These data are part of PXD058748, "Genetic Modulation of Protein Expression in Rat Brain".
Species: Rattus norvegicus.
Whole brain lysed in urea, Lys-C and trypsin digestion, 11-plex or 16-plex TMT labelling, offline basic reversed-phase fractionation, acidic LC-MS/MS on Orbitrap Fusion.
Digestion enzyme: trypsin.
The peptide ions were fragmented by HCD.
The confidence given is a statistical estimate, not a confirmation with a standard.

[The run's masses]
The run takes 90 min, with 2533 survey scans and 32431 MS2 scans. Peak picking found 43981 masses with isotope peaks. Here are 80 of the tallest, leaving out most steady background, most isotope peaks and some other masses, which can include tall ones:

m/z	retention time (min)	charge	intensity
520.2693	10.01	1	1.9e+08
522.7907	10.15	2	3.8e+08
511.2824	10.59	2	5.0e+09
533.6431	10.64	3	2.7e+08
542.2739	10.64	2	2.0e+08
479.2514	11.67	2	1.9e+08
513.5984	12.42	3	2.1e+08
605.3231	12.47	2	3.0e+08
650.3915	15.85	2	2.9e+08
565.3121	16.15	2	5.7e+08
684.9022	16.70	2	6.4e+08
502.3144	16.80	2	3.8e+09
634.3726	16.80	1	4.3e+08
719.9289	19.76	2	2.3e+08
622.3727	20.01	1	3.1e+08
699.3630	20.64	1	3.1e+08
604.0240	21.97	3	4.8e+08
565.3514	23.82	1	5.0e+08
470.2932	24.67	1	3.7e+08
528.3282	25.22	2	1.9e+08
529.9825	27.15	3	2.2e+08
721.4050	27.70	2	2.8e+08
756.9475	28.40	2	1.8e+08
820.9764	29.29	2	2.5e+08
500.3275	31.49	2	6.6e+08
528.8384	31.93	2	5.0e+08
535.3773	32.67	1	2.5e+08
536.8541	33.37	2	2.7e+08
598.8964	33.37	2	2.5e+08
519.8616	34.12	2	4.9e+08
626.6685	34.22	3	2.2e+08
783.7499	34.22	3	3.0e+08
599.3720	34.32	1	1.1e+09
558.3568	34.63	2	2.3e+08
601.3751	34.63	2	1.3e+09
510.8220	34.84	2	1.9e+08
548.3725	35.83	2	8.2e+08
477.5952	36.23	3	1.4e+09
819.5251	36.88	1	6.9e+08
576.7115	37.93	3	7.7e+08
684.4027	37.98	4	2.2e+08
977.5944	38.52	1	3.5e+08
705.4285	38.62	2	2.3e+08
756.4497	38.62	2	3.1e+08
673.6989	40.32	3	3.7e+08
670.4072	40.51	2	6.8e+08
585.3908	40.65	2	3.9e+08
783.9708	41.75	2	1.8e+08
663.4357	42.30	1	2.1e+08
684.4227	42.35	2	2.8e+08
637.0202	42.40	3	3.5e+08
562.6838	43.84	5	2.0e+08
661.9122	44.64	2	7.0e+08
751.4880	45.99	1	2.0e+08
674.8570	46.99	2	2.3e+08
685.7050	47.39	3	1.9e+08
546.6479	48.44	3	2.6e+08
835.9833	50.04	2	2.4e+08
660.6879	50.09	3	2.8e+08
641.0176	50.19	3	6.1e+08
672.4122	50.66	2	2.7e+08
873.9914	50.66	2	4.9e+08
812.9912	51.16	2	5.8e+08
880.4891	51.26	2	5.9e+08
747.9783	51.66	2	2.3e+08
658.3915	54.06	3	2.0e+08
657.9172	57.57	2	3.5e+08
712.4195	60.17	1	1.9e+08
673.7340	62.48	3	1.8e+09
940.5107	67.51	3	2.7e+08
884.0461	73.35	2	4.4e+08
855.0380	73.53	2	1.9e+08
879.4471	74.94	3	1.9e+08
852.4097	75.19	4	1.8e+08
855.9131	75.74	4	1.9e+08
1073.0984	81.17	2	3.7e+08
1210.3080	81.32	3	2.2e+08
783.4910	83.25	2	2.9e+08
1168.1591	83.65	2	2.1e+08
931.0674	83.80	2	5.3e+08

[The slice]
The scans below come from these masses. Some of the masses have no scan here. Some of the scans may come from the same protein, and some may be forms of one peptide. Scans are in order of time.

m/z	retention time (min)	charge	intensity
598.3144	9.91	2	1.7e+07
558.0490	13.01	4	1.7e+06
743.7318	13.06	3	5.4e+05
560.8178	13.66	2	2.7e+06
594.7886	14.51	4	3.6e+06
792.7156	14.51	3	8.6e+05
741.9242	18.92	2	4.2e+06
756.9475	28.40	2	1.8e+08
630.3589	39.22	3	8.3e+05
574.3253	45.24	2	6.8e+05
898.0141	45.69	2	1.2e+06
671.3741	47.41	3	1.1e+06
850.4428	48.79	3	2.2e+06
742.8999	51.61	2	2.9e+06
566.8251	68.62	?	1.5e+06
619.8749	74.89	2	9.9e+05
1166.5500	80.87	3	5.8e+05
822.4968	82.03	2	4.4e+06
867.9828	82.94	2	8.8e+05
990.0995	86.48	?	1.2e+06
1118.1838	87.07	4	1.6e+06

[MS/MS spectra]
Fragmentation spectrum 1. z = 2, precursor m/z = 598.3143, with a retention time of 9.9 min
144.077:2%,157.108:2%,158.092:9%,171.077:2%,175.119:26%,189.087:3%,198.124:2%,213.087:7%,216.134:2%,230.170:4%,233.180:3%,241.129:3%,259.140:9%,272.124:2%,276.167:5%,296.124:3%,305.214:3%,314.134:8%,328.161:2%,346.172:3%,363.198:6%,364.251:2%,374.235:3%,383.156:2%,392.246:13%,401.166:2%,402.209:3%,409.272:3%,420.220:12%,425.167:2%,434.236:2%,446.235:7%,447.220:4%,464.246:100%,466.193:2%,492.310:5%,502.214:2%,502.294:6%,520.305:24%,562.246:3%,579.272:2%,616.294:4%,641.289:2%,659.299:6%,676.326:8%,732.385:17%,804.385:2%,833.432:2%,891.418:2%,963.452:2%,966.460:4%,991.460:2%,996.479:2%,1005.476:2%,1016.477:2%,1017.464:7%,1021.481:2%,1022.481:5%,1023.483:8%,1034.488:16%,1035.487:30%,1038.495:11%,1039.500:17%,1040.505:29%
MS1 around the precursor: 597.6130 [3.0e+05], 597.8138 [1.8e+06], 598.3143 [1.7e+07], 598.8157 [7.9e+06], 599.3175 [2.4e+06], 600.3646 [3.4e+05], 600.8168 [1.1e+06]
Peaks accounted for: {"175.119": "y1", "276.167": "y2", "363.198": "y3", "464.246": "y4", "579.272": "y5", "676.326": "y6", "804.385": "y7", "392.246": "b1", "520.305": "b2", "732.385": "b4", "833.432": "b5", "157.108": "y1-H2O", "158.092": "y1-NH3", "259.140": "y2-NH3", "346.172": "y3-NH3", "446.235": "y4-H2O", "447.220": "y4-NH3", "562.246": "y5-NH3", "659.299": "y6-NH3", "502.294": "b2-H2O", "364.251": "a1", "492.310": "a2", "171.077": "int. TS-H2O", "189.087": "int. TS", "213.087": "int. PD", "296.124": "int. PDT-H2O", "314.134": "int. PDT", "401.166": "int. PDTS", "502.214": "int. PDTST", "305.214": "whole tag"}
Putative IDs:
1. [+304.2071]-SQPDTSTR, very strong, 99%
Source protein: FAD-linked sulfhydryl oxidase ALR (Gfer, Q63042)

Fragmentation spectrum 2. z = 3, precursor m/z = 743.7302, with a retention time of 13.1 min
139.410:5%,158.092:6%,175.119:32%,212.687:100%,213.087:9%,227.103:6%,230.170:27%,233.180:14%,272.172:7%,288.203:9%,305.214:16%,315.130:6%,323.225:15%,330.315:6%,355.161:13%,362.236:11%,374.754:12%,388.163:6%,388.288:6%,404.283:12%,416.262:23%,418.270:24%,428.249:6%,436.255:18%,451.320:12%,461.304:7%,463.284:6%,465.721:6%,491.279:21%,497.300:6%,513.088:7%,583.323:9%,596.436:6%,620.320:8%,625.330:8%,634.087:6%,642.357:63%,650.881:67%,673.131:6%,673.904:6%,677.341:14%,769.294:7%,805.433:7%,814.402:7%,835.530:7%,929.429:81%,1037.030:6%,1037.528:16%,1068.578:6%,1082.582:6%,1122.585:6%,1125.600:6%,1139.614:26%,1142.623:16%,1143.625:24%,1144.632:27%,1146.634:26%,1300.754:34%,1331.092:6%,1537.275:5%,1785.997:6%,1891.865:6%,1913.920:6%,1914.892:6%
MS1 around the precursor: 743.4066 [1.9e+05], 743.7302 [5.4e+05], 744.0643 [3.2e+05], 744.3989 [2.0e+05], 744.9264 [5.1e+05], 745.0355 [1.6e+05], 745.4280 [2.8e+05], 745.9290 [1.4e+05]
Peaks accounted for: {"175.119": "y1", "288.203": "y2", "416.262": "y3", "642.357": "y5", "1300.754": "y8", "650.881": "y8 2+", "805.433": "y11 2+", "362.236": "b1", "491.279": "b2", "620.320": "b3", "677.341": "b4", "814.402": "b5", "929.429": "b6", "158.092": "y1-NH3", "625.330": "y5-NH3", "463.284": "a2", "213.087": "int. DP", "227.103": "int. EP", "355.161": "int. PEQ", "305.214": "whole tag"}
Putative IDs:
1. [+304.2071]-GEEGHDPK[+304.2071]EPEQLR, very strong, 99%
Source protein: Heterogeneous nuclear ribonucleoprotein A3 (Hnrnpa3, Q6URK4)

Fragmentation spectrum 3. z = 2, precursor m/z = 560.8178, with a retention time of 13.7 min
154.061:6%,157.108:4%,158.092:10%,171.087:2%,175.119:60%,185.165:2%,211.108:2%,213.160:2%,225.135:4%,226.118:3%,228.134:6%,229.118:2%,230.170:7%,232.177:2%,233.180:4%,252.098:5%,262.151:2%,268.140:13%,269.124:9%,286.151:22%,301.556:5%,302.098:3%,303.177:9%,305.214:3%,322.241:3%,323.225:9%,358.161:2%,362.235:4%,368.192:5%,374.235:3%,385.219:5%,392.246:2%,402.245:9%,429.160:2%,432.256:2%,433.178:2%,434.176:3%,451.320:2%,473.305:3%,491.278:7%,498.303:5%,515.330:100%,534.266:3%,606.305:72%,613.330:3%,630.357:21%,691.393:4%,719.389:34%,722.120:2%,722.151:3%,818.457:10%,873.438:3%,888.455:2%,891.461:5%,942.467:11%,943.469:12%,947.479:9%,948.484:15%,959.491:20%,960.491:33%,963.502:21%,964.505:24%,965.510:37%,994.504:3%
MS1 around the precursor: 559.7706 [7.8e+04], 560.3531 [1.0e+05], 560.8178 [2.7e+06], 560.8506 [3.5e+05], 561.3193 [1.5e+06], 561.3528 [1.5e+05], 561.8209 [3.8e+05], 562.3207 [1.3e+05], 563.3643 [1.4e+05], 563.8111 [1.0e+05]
Peaks accounted for: {"175.119": "y1", "303.177": "y2", "402.245": "y3", "515.330": "y4", "630.357": "y5", "362.235": "b1", "491.278": "b2", "606.305": "b3", "719.389": "b4", "818.457": "b5", "157.108": "y1-H2O", "158.092": "y1-NH3", "286.151": "y2-NH3", "385.219": "y3-NH3", "498.303": "y4-NH3", "613.330": "y5-NH3", "691.393": "a4", "185.165": "int. IV-CO", "213.160": "int. IV", "228.134": "int. VQ", "229.118": "int. DI", "358.161": "int. EDI", "305.214": "whole tag"}
Putative IDs:
1. [+304.2071]-GEDIVQR, very strong, 99%
Source protein: Utrophin (Utrn, G3V7L1)

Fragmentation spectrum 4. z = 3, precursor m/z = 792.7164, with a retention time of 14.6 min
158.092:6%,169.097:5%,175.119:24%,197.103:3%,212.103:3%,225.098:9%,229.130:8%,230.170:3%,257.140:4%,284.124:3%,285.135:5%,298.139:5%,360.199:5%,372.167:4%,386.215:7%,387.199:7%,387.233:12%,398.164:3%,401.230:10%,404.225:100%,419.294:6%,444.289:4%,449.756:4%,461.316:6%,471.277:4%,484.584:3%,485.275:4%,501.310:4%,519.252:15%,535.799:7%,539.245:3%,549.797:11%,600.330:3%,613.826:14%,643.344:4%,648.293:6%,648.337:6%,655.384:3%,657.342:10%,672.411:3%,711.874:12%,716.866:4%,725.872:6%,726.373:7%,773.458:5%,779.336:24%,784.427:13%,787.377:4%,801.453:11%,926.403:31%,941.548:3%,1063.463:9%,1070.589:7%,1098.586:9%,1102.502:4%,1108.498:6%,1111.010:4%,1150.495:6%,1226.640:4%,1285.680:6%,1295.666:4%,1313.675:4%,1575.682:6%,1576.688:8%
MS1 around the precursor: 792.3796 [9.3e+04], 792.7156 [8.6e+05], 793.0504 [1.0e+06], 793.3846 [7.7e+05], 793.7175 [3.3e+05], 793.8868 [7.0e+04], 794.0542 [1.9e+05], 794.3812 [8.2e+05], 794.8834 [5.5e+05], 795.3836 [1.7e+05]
Peaks accounted for: {"175.119": "y1", "404.225": "y4", "519.252": "y5", "648.293": "y6", "779.336": "y7", "926.403": "y8", "1063.463": "y9", "1150.495": "y10", "1575.682": "y14", "461.316": "b1", "672.411": "b4", "801.453": "b5", "401.230": "b5 2+", "449.756": "b6 2+", "485.275": "b7 2+", "1098.586": "b8", "549.797": "b8 2+", "1226.640": "b9", "613.826": "b9 2+", "1313.675": "b10", "657.342": "b10 2+", "725.872": "b11 2+", "158.092": "y1-NH3", "229.130": "y2-NH3", "386.215": "y4-H2O", "387.199": "y4-NH3", "501.310": "b2-NH3", "655.384": "b4-NH3", "784.427": "b5-NH3", "1295.666": "b10-H2O", "648.337": "b10-H2O 2+", "716.866": "b11-H2O 2+", "773.458": "a5", "1070.589": "a8", "1285.680": "a10", "169.097": "int. PA", "197.103": "int. SH-CO", "212.103": "int. GPG", "225.098": "int. SH", "257.140": "int. HF-CO", "284.124": "int. PGE", "285.135": "int. HF", "298.139": "int. EPA", "372.167": "int. SHF", "726.373": "b11 2+ M+1", "1576.688": "y14 M+1"}
Putative IDs:
1. [+304.2071]-RGPGEPAEQSHFMEDGTAR, very strong, 99%
Source protein: Caskin-1 (Caskin1, Q8VHK2)

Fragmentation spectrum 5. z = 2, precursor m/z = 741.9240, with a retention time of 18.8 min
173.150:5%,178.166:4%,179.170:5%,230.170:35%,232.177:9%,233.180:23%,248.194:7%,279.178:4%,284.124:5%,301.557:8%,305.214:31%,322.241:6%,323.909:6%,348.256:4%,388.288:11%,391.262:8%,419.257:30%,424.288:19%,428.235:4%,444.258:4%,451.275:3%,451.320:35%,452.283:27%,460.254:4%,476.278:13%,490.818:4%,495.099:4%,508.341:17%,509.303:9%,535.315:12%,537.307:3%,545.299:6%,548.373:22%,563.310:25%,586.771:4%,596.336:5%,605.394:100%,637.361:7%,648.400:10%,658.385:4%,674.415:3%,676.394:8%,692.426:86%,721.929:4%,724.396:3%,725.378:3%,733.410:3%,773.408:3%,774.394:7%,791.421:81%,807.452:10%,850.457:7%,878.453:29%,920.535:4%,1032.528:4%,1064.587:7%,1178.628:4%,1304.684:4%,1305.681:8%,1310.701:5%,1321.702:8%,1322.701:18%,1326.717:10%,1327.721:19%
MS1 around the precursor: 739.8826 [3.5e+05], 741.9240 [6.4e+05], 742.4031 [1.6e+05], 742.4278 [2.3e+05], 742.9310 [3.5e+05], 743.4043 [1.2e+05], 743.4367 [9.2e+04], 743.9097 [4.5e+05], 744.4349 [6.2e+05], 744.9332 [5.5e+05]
Peaks accounted for: {"451.320": "y1", "508.341": "y2", "605.394": "y3", "692.426": "y4", "807.452": "y5", "920.535": "y6", "1064.587": "y8", "419.257": "b1", "476.278": "b2", "563.310": "b3", "676.394": "b4", "791.421": "b5", "878.453": "b6", "1032.528": "b8", "674.415": "y4-H2O", "545.299": "b3-H2O", "658.385": "b4-H2O", "773.408": "b5-H2O", "774.394": "b5-NH3", "391.262": "a1", "535.315": "a3", "648.400": "a4", "850.457": "a6", "733.410": "p-NH3 2+", "305.214": "whole tag"}
Putative IDs:
1. [+304.2071]-NGSLDSPGK[+304.2071], very strong, 99%
Source protein: Nuclear migration protein nudC (Nudc, Q63525)

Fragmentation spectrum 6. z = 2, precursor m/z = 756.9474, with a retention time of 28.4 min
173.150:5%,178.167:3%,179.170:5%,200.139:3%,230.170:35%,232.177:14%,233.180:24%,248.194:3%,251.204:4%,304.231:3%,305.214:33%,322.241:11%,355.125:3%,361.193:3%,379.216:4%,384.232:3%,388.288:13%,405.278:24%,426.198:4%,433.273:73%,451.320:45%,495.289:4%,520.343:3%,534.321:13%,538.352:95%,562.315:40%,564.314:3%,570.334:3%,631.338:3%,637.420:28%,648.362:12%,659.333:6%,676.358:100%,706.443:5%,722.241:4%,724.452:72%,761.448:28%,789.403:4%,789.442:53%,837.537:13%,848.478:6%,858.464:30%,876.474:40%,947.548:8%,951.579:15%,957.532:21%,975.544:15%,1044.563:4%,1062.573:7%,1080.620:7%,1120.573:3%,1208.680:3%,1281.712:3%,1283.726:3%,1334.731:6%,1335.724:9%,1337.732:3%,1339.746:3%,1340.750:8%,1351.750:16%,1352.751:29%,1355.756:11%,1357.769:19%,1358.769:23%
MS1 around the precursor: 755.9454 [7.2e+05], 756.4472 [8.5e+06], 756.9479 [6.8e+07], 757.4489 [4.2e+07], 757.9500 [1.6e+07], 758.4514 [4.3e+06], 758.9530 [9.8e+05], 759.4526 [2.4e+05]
Peaks accounted for: {"451.320": "y1", "538.352": "y2", "637.420": "y3", "724.452": "y4", "837.537": "y5", "951.579": "y6", "562.315": "b2", "676.358": "b3", "789.442": "b4", "876.474": "b5", "975.544": "b6", "1062.573": "b7", "520.343": "y2-H2O", "706.443": "y4-H2O", "659.333": "b3-NH3", "858.464": "b5-H2O", "957.532": "b6-H2O", "1044.563": "b7-H2O", "534.321": "a2", "648.362": "a3", "761.448": "a4", "848.478": "a5", "947.548": "a6", "305.214": "whole tag"}
Putative IDs:
1. [+304.2071]-EQNISVSK[+304.2071], moderate, 70%

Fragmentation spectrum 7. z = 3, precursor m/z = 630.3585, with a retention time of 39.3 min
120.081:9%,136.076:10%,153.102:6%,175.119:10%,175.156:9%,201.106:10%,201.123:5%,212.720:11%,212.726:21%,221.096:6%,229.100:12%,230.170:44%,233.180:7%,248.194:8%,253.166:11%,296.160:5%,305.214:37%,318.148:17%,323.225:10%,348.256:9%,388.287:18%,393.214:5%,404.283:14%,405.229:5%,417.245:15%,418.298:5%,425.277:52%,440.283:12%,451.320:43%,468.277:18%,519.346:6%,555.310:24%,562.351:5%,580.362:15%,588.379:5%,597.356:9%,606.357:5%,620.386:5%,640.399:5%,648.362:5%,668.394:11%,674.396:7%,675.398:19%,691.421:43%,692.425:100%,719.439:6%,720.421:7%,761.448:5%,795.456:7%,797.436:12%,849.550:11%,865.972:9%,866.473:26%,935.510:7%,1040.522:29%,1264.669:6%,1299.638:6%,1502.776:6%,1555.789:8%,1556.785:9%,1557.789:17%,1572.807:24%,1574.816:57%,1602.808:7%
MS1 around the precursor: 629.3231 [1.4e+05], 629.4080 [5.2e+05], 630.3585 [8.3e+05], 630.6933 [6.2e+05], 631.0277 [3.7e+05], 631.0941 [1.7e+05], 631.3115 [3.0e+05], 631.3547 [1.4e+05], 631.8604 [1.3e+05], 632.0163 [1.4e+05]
Peaks accounted for: {"451.320": "y1", "580.362": "y2", "849.550": "y4", "425.277": "y4 2+", "468.277": "b1", "555.310": "b2", "668.394": "b3", "797.436": "b4", "1040.522": "b6", "562.351": "y2-H2O", "719.439": "y3-NH3", "440.283": "a1", "640.399": "a3", "136.076": "Imm-Y", "305.214": "whole tag"}
Putative IDs:
1. [+304.2071]-YSLEQDIREK[+304.2071], very strong, 99%
Source protein: Epidermal growth factor receptor substrate 15-like 1 (Eps15l1, A0A8I6A726)

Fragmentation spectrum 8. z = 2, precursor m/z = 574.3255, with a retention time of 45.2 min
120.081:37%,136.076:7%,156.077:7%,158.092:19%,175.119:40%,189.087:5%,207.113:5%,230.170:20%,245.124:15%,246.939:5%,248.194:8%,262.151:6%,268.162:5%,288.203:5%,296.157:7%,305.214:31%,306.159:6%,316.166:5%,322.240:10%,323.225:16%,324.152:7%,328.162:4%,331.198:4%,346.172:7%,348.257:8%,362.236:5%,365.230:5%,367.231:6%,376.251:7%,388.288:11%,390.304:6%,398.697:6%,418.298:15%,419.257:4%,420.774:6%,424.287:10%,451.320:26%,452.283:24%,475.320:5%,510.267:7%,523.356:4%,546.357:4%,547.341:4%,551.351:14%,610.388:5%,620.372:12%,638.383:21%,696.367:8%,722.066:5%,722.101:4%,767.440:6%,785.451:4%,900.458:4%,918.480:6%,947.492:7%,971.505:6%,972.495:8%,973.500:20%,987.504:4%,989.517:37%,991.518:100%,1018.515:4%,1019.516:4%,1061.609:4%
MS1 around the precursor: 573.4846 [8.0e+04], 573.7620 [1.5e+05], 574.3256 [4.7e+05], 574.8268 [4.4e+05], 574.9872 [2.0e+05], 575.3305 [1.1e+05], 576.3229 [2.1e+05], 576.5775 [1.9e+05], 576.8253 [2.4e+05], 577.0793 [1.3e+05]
Peaks accounted for: {"175.119": "y1", "262.151": "y2", "510.267": "y4", "696.367": "y6", "452.283": "b1", "551.351": "b2", "638.383": "b3", "785.451": "b4", "158.092": "y1-NH3", "245.124": "y2-NH3", "346.172": "y3-NH3", "620.372": "b3-H2O", "767.440": "b4-H2O", "424.287": "a1", "523.356": "a2", "610.388": "a3", "120.081": "Imm-F", "305.214": "whole tag"}
Putative IDs:
1. [+304.2071]-FVSFTSR, very strong, 98%
Source protein: Ephexin-1 (Ngef, Q5BKC9)

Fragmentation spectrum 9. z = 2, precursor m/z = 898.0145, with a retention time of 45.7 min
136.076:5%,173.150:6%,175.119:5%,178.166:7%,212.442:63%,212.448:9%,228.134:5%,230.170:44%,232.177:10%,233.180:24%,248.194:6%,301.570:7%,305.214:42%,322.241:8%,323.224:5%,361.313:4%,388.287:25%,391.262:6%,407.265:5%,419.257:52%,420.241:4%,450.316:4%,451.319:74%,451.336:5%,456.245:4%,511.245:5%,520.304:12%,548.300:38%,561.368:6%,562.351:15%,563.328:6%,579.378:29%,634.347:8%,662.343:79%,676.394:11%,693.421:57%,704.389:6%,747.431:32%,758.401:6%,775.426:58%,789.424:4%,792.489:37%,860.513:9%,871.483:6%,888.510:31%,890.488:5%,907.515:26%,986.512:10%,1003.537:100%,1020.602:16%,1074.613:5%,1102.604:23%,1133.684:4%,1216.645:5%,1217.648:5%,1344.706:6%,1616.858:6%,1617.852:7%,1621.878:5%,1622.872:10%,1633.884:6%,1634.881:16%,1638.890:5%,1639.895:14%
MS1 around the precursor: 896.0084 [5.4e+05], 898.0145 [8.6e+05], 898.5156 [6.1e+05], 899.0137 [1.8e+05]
Peaks accounted for: {"451.319": "y1", "579.378": "y2", "693.421": "y3", "792.489": "y4", "907.515": "y5", "1020.602": "y6", "1133.684": "y7", "419.257": "b1", "548.300": "b2", "662.343": "b3", "775.426": "b4", "888.510": "b5", "1003.537": "b6", "1102.604": "b7", "1216.645": "b8", "1344.706": "b9", "561.368": "y2-H2O", "562.351": "y2-NH3", "676.394": "y3-NH3", "890.488": "y5-NH3", "758.401": "b4-NH3", "871.483": "b5-NH3", "986.512": "b6-NH3", "391.262": "a1", "520.304": "a2", "634.347": "a3", "747.431": "a4", "860.513": "a5", "1074.613": "a7", "228.134": "int. NL", "456.245": "int. NLLD", "305.214": "whole tag", "1217.648": "b8 M+1"}
Putative IDs:
1. [+304.2071]-NENLLDVNQK[+304.2071], very strong, 99%
Source protein: Ribosomal protein S6 kinase related (Bltp2, F1LSX1)

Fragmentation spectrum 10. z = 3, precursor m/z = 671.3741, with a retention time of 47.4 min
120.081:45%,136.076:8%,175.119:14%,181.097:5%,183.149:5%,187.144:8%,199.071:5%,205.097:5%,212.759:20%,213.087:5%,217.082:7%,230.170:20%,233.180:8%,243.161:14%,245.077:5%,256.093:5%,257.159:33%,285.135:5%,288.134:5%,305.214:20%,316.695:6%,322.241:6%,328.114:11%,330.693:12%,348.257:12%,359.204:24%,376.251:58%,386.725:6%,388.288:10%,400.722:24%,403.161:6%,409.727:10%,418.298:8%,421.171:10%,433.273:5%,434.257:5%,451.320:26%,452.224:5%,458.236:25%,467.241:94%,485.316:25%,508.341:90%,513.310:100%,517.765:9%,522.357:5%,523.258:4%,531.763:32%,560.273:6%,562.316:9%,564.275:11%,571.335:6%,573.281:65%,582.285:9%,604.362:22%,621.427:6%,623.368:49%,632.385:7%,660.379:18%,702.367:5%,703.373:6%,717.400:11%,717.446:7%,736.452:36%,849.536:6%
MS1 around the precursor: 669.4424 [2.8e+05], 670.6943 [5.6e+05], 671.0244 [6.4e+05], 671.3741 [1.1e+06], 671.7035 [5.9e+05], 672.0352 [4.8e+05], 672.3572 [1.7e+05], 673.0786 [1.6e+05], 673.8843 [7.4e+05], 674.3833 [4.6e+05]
Peaks accounted for: {"451.320": "y1", "508.341": "y2", "623.368": "y3", "736.452": "y4", "849.536": "y5", "376.251": "b1", "513.310": "b2", "257.159": "b2 2+", "660.379": "b3", "330.693": "b3 2+", "717.400": "b4", "359.204": "b4 2+", "409.727": "b5 2+", "467.241": "b6 2+", "531.763": "b7 2+", "582.285": "b8 2+", "400.722": "b5-H2O 2+", "458.236": "b6-H2O 2+", "573.281": "b8-H2O 2+", "348.257": "a1", "485.316": "a2", "632.385": "a3", "199.071": "int. TD-H2O", "205.097": "int. FG", "217.082": "int. TD", "245.077": "int. DE", "285.135": "int. HF", "421.171": "int. FGTD", "120.081": "Imm-F", "305.214": "whole tag"}
Putative IDs:
1. [+304.2071]-AHFGTDETILDGK[+304.2071], strong, 90%
Source protein: Interleukin-1 receptor accessory protein (Il1rap, D1M8S3)
Likely co-fragmented peptide: [+304.2071]-IADLPPANPDHIGGYR [z=3] - y1 175.119, y4 452.224, b3 604.362, y6 702.367, b4 717.446

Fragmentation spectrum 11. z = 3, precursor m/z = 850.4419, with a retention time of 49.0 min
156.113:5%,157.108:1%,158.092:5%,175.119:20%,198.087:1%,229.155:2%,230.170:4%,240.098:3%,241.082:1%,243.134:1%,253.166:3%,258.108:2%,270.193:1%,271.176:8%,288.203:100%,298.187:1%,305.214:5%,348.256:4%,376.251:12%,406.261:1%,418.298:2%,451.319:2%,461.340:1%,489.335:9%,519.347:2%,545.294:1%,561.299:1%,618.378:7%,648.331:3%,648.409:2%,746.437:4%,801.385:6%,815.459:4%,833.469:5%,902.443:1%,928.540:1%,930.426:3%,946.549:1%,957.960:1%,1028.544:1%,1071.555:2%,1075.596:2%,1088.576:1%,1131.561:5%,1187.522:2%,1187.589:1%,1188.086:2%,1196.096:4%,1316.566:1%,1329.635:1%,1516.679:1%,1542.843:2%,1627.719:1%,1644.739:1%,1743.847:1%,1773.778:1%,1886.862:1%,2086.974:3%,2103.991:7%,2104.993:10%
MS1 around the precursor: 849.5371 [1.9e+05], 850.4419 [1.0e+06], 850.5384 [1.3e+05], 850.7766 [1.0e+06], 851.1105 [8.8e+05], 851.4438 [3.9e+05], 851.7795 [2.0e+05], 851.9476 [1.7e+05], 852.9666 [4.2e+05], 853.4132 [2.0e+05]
Peaks accounted for: {"175.119": "y1", "288.203": "y2", "561.299": "y5", "648.331": "y6", "1088.576": "y10", "902.443": "y16 2+", "376.251": "b1", "489.335": "b2", "618.378": "b3", "746.437": "b4", "833.469": "b5", "946.549": "b6", "1075.596": "b7", "1131.561": "b18 2+", "157.108": "y1-H2O", "158.092": "y1-NH3", "270.193": "y2-H2O", "271.176": "y2-NH3", "1071.555": "y10-NH3", "1329.635": "y12-NH3", "957.960": "y17-NH3 2+", "815.459": "b5-H2O", "928.540": "b6-H2O", "348.256": "a1", "461.340": "a2", "240.098": "int. EQ-H2O", "243.134": "int. IE", "258.108": "int. EQ", "305.214": "whole tag"}
Putative IDs:
1. [+304.2071]-AIEQSIEQEEGLNRSSADLR, very strong, 99%
Source protein: Syntaxin-1B (Stx1b, P61265)

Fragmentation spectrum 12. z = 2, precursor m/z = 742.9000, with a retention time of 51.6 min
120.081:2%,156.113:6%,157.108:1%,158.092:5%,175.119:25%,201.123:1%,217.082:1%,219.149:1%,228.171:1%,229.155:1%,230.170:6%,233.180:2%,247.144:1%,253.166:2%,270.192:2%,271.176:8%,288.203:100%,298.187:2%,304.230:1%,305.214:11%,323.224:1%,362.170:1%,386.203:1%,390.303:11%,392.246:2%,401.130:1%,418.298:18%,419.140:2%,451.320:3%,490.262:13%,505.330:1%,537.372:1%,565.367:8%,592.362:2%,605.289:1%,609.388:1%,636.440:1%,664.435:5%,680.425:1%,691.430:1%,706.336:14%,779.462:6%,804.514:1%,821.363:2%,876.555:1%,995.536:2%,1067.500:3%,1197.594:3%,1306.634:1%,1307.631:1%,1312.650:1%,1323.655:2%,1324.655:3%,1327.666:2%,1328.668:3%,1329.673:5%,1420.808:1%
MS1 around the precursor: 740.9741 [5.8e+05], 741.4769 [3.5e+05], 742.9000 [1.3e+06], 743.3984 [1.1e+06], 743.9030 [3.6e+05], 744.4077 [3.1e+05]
Peaks accounted for: {"175.119": "y1", "288.203": "y2", "490.262": "y4", "605.289": "y5", "706.336": "y6", "821.363": "y7", "1067.500": "y9", "418.298": "b1", "565.367": "b2", "664.435": "b3", "779.462": "b4", "995.536": "b6", "1197.594": "b8", "157.108": "y1-H2O", "158.092": "y1-NH3", "270.192": "y2-H2O", "271.176": "y2-NH3", "386.203": "y3-NH3", "390.303": "a1", "537.372": "a2", "636.440": "a3", "217.082": "int. DT", "219.149": "int. FV-CO", "247.144": "int. FV", "362.170": "int. FVD", "419.140": "int. DTDS", "120.081": "Imm-F", "305.214": "whole tag"}
Putative IDs:
1. [+304.2071]-IFVDTDSDIR, very strong, 99%
Source protein: Uridine-cytidine kinase (Uckl1, A0A8I6GA89)
Likely co-fragmented peptide: [+304.2071]-SLSVIASAK[+304.2071] [z=2] - y1 451.320, b2 505.330, b3 592.362, y3 609.388, y4 680.425, b4 691.430, b5 804.514

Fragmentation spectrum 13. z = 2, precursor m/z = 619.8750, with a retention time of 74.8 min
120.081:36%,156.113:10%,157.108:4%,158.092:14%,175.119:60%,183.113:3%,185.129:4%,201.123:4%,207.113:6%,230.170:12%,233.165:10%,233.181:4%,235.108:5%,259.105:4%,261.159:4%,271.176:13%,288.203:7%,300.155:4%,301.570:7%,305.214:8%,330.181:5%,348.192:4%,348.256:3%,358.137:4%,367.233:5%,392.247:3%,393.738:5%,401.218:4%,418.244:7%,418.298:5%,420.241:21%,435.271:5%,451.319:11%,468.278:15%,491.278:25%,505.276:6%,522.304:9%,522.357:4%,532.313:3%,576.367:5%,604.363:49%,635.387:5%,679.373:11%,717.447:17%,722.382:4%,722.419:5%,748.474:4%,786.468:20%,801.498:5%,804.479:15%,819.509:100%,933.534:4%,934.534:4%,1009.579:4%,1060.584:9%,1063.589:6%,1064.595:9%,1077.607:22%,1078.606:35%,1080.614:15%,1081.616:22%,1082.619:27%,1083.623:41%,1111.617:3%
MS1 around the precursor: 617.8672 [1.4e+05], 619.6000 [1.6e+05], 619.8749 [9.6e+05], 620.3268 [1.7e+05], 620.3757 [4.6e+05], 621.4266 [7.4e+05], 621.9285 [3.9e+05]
Peaks accounted for: {"175.119": "y1", "288.203": "y2", "435.271": "y3", "522.304": "y4", "635.387": "y5", "748.474": "y6", "819.509": "y7", "420.241": "b1", "491.278": "b2", "604.363": "b3", "717.447": "b4", "804.479": "b5", "157.108": "y1-H2O", "158.092": "y1-NH3", "271.176": "y2-NH3", "418.244": "y3-NH3", "505.276": "y4-NH3", "801.498": "y7-H2O", "786.468": "b5-H2O", "933.534": "b6-H2O", "392.247": "a1", "576.367": "a3", "183.113": "int. IS-H2O", "185.129": "int. AL", "201.123": "int. IS", "207.113": "int. SF-CO", "233.165": "int. FL-CO", "235.108": "int. SF", "261.159": "int. FL", "330.181": "int. ISF-H2O", "348.192": "int. ISF", "120.081": "Imm-F", "305.214": "whole tag", "934.534": "b6-H2O M+1"}
Putative IDs:
1. [+304.2071]-DALISFLR, very strong, 99%
Source protein: N-acetylneuraminate lyase (Npl, Q66H59)

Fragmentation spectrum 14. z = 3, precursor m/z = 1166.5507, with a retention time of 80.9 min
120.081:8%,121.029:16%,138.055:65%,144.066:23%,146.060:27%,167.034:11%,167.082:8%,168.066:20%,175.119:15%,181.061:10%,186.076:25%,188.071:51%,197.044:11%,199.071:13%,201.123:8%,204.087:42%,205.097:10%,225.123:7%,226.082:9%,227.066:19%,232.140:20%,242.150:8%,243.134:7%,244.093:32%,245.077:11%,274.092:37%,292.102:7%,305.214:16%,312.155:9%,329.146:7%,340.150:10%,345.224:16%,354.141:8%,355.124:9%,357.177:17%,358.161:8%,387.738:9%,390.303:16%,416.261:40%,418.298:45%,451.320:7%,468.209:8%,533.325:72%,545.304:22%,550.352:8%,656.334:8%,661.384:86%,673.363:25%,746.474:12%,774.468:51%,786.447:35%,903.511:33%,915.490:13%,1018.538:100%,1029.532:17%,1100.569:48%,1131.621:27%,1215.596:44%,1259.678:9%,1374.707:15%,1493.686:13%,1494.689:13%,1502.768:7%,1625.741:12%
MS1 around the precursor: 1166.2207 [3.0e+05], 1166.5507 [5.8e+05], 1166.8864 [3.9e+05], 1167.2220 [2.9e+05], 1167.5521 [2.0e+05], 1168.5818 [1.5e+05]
Peaks accounted for: {"175.119": "y1", "232.140": "y2", "345.224": "y3", "416.261": "y4", "545.304": "y5", "673.363": "y6", "786.447": "y7", "915.490": "y8", "1029.532": "y9", "1100.569": "y10", "1215.596": "y11", "418.298": "b1", "533.325": "b2", "661.384": "b3", "774.468": "b4", "903.511": "b5", "1018.538": "b6", "1131.621": "b7", "1259.678": "b8", "1374.707": "b9", "1502.768": "b10", "656.334": "y6-NH3", "390.303": "a1", "746.474": "a4", "225.123": "int. IE-H2O", "227.066": "int. ED-H2O", "242.150": "int. QI", "243.134": "int. IE", "244.093": "int. DQ", "245.077": "int. ED", "329.146": "int. QEA", "340.150": "int. IED-H2O", "357.177": "int. DQI", "358.161": "int. IED", "305.214": "whole tag"}
Putative IDs:
1. [+304.2071]-IDQIEDLQDQLEDM[+15.9949]M[+15.9949]EDANEIQEALGR, very strong, 99%
Source protein: Charged multivesicular body protein 5 (Chmp5, Q4QQV8)

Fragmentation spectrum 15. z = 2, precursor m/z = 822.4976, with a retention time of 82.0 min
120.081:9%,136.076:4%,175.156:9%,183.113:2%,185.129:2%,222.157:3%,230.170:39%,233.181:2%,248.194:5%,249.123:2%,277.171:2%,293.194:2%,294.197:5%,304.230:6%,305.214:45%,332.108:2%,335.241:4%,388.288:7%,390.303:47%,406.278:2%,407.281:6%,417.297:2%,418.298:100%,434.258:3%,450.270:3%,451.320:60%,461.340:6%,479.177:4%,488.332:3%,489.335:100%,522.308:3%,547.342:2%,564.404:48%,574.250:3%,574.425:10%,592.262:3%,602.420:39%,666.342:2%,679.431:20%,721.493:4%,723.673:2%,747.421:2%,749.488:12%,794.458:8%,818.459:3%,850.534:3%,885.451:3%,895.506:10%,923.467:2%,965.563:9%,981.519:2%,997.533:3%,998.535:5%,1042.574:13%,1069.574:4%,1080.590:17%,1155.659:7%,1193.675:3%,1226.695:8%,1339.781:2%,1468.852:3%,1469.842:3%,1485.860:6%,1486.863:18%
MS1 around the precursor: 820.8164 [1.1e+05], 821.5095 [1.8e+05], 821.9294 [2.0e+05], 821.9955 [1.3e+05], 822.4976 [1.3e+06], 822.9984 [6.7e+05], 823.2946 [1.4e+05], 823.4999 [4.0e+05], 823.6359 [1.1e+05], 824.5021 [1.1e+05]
Peaks accounted for: {"451.320": "y1", "564.404": "y2", "679.431": "y3", "794.458": "y4", "895.506": "y5", "1042.574": "y6", "1155.659": "y7", "1226.695": "y8", "418.298": "b1", "489.335": "b2", "602.420": "b3", "749.488": "b4", "850.534": "b5", "965.563": "b6", "1080.590": "b7", "1193.675": "b8", "390.303": "a1", "461.340": "a2", "574.425": "a3", "721.493": "a4", "185.129": "int. AI", "249.123": "int. FT", "332.108": "int. TDD", "479.177": "int. FTDD", "120.081": "Imm-F", "305.214": "whole tag"}
Putative IDs:
1. [+304.2071]-LAIFTDDIK[+304.2071], very strong, 99%
Source protein: Syntaxin-1B (Stx1b, P61265)

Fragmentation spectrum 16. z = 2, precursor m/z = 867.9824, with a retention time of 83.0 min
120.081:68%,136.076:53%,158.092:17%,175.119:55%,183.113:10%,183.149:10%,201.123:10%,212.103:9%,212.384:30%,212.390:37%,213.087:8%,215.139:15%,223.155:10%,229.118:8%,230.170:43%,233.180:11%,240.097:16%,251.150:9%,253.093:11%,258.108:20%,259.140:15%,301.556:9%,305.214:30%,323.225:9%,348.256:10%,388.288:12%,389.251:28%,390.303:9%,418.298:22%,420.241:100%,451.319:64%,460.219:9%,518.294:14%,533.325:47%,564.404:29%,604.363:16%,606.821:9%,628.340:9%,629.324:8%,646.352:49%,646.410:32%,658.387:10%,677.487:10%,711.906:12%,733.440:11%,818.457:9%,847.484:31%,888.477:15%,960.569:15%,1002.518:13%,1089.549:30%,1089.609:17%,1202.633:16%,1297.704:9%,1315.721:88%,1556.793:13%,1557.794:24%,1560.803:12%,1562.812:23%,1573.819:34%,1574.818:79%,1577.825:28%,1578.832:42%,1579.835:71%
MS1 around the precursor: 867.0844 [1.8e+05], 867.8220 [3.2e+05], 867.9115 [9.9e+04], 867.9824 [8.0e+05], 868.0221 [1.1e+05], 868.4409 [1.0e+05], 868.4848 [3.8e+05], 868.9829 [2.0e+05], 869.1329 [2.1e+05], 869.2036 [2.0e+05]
Peaks accounted for: {"175.119": "y1", "389.251": "y3", "518.294": "y4", "646.352": "y5", "888.477": "y7", "1002.518": "y8", "1089.549": "y9", "1202.633": "y10", "1315.721": "y11", "420.241": "b1", "533.325": "b2", "646.410": "b3", "733.440": "b4", "847.484": "b5", "960.569": "b6", "1089.609": "b7", "158.092": "y1-NH3", "259.140": "y2-NH3", "628.340": "y5-H2O", "629.324": "y5-NH3", "1297.704": "y11-H2O", "305.214": "whole tag"}
Putative IDs:
1. [+304.2071]-DLLSNLEQEITR, very strong, 99%
Source protein: mRNA export factor GLE1 (Gle1, Q4KLN4)

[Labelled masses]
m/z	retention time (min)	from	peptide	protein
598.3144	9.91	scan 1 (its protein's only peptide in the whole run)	[+304.2071]-SQPDTSTR	Gfer (rests on one peptide)
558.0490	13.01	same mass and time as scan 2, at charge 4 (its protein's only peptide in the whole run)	[+304.2071]-GEEGHDPK[+304.2071]EPEQLR	Hnrnpa3 (rests on one peptide)
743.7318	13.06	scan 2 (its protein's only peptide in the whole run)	[+304.2071]-GEEGHDPK[+304.2071]EPEQLR	Hnrnpa3 (rests on one peptide)
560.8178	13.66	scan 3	[+304.2071]-GEDIVQR	Utrn
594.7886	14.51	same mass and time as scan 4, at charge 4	[+304.2071]-RGPGEPAEQSHFMEDGTAR	Caskin1
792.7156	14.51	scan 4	[+304.2071]-RGPGEPAEQSHFMEDGTAR	Caskin1
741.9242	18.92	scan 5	[+304.2071]-NGSLDSPGK[+304.2071]	Nudc
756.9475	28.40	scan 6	[+304.2071]-EQNISVSK[+304.2071] (uncertain)	-
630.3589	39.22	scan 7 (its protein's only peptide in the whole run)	[+304.2071]-YSLEQDIREK[+304.2071]	Eps15l1 (rests on one peptide)
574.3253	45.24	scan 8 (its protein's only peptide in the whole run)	[+304.2071]-FVSFTSR	Ngef (rests on one peptide)
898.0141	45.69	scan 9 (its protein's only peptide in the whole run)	[+304.2071]-NENLLDVNQK[+304.2071]	Bltp2 (rests on one peptide)
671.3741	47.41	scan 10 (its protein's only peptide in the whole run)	[+304.2071]-AHFGTDETILDGK[+304.2071]	Il1rap (rests on one peptide)
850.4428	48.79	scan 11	[+304.2071]-AIEQSIEQEEGLNRSSADLR	Stx1b
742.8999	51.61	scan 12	[+304.2071]-IFVDTDSDIR	Uckl1
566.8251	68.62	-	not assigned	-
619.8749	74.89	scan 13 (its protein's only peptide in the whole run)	[+304.2071]-DALISFLR	Npl (rests on one peptide)
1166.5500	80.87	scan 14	[+304.2071]-IDQIEDLQDQLEDM[+15.9949]M[+15.9949]EDANEIQEALGR	Chmp5
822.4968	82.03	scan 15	[+304.2071]-LAIFTDDIK[+304.2071]	Stx1b
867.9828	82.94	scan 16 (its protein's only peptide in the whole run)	[+304.2071]-DLLSNLEQEITR	Gle1 (rests on one peptide)
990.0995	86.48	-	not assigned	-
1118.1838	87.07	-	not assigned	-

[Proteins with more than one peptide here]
- Scans 11 and 15: 2 peptides of Syntaxin-1B (Stx1b, P61265). These scans cover residues 94-113 and 173-181 of its 288 residues.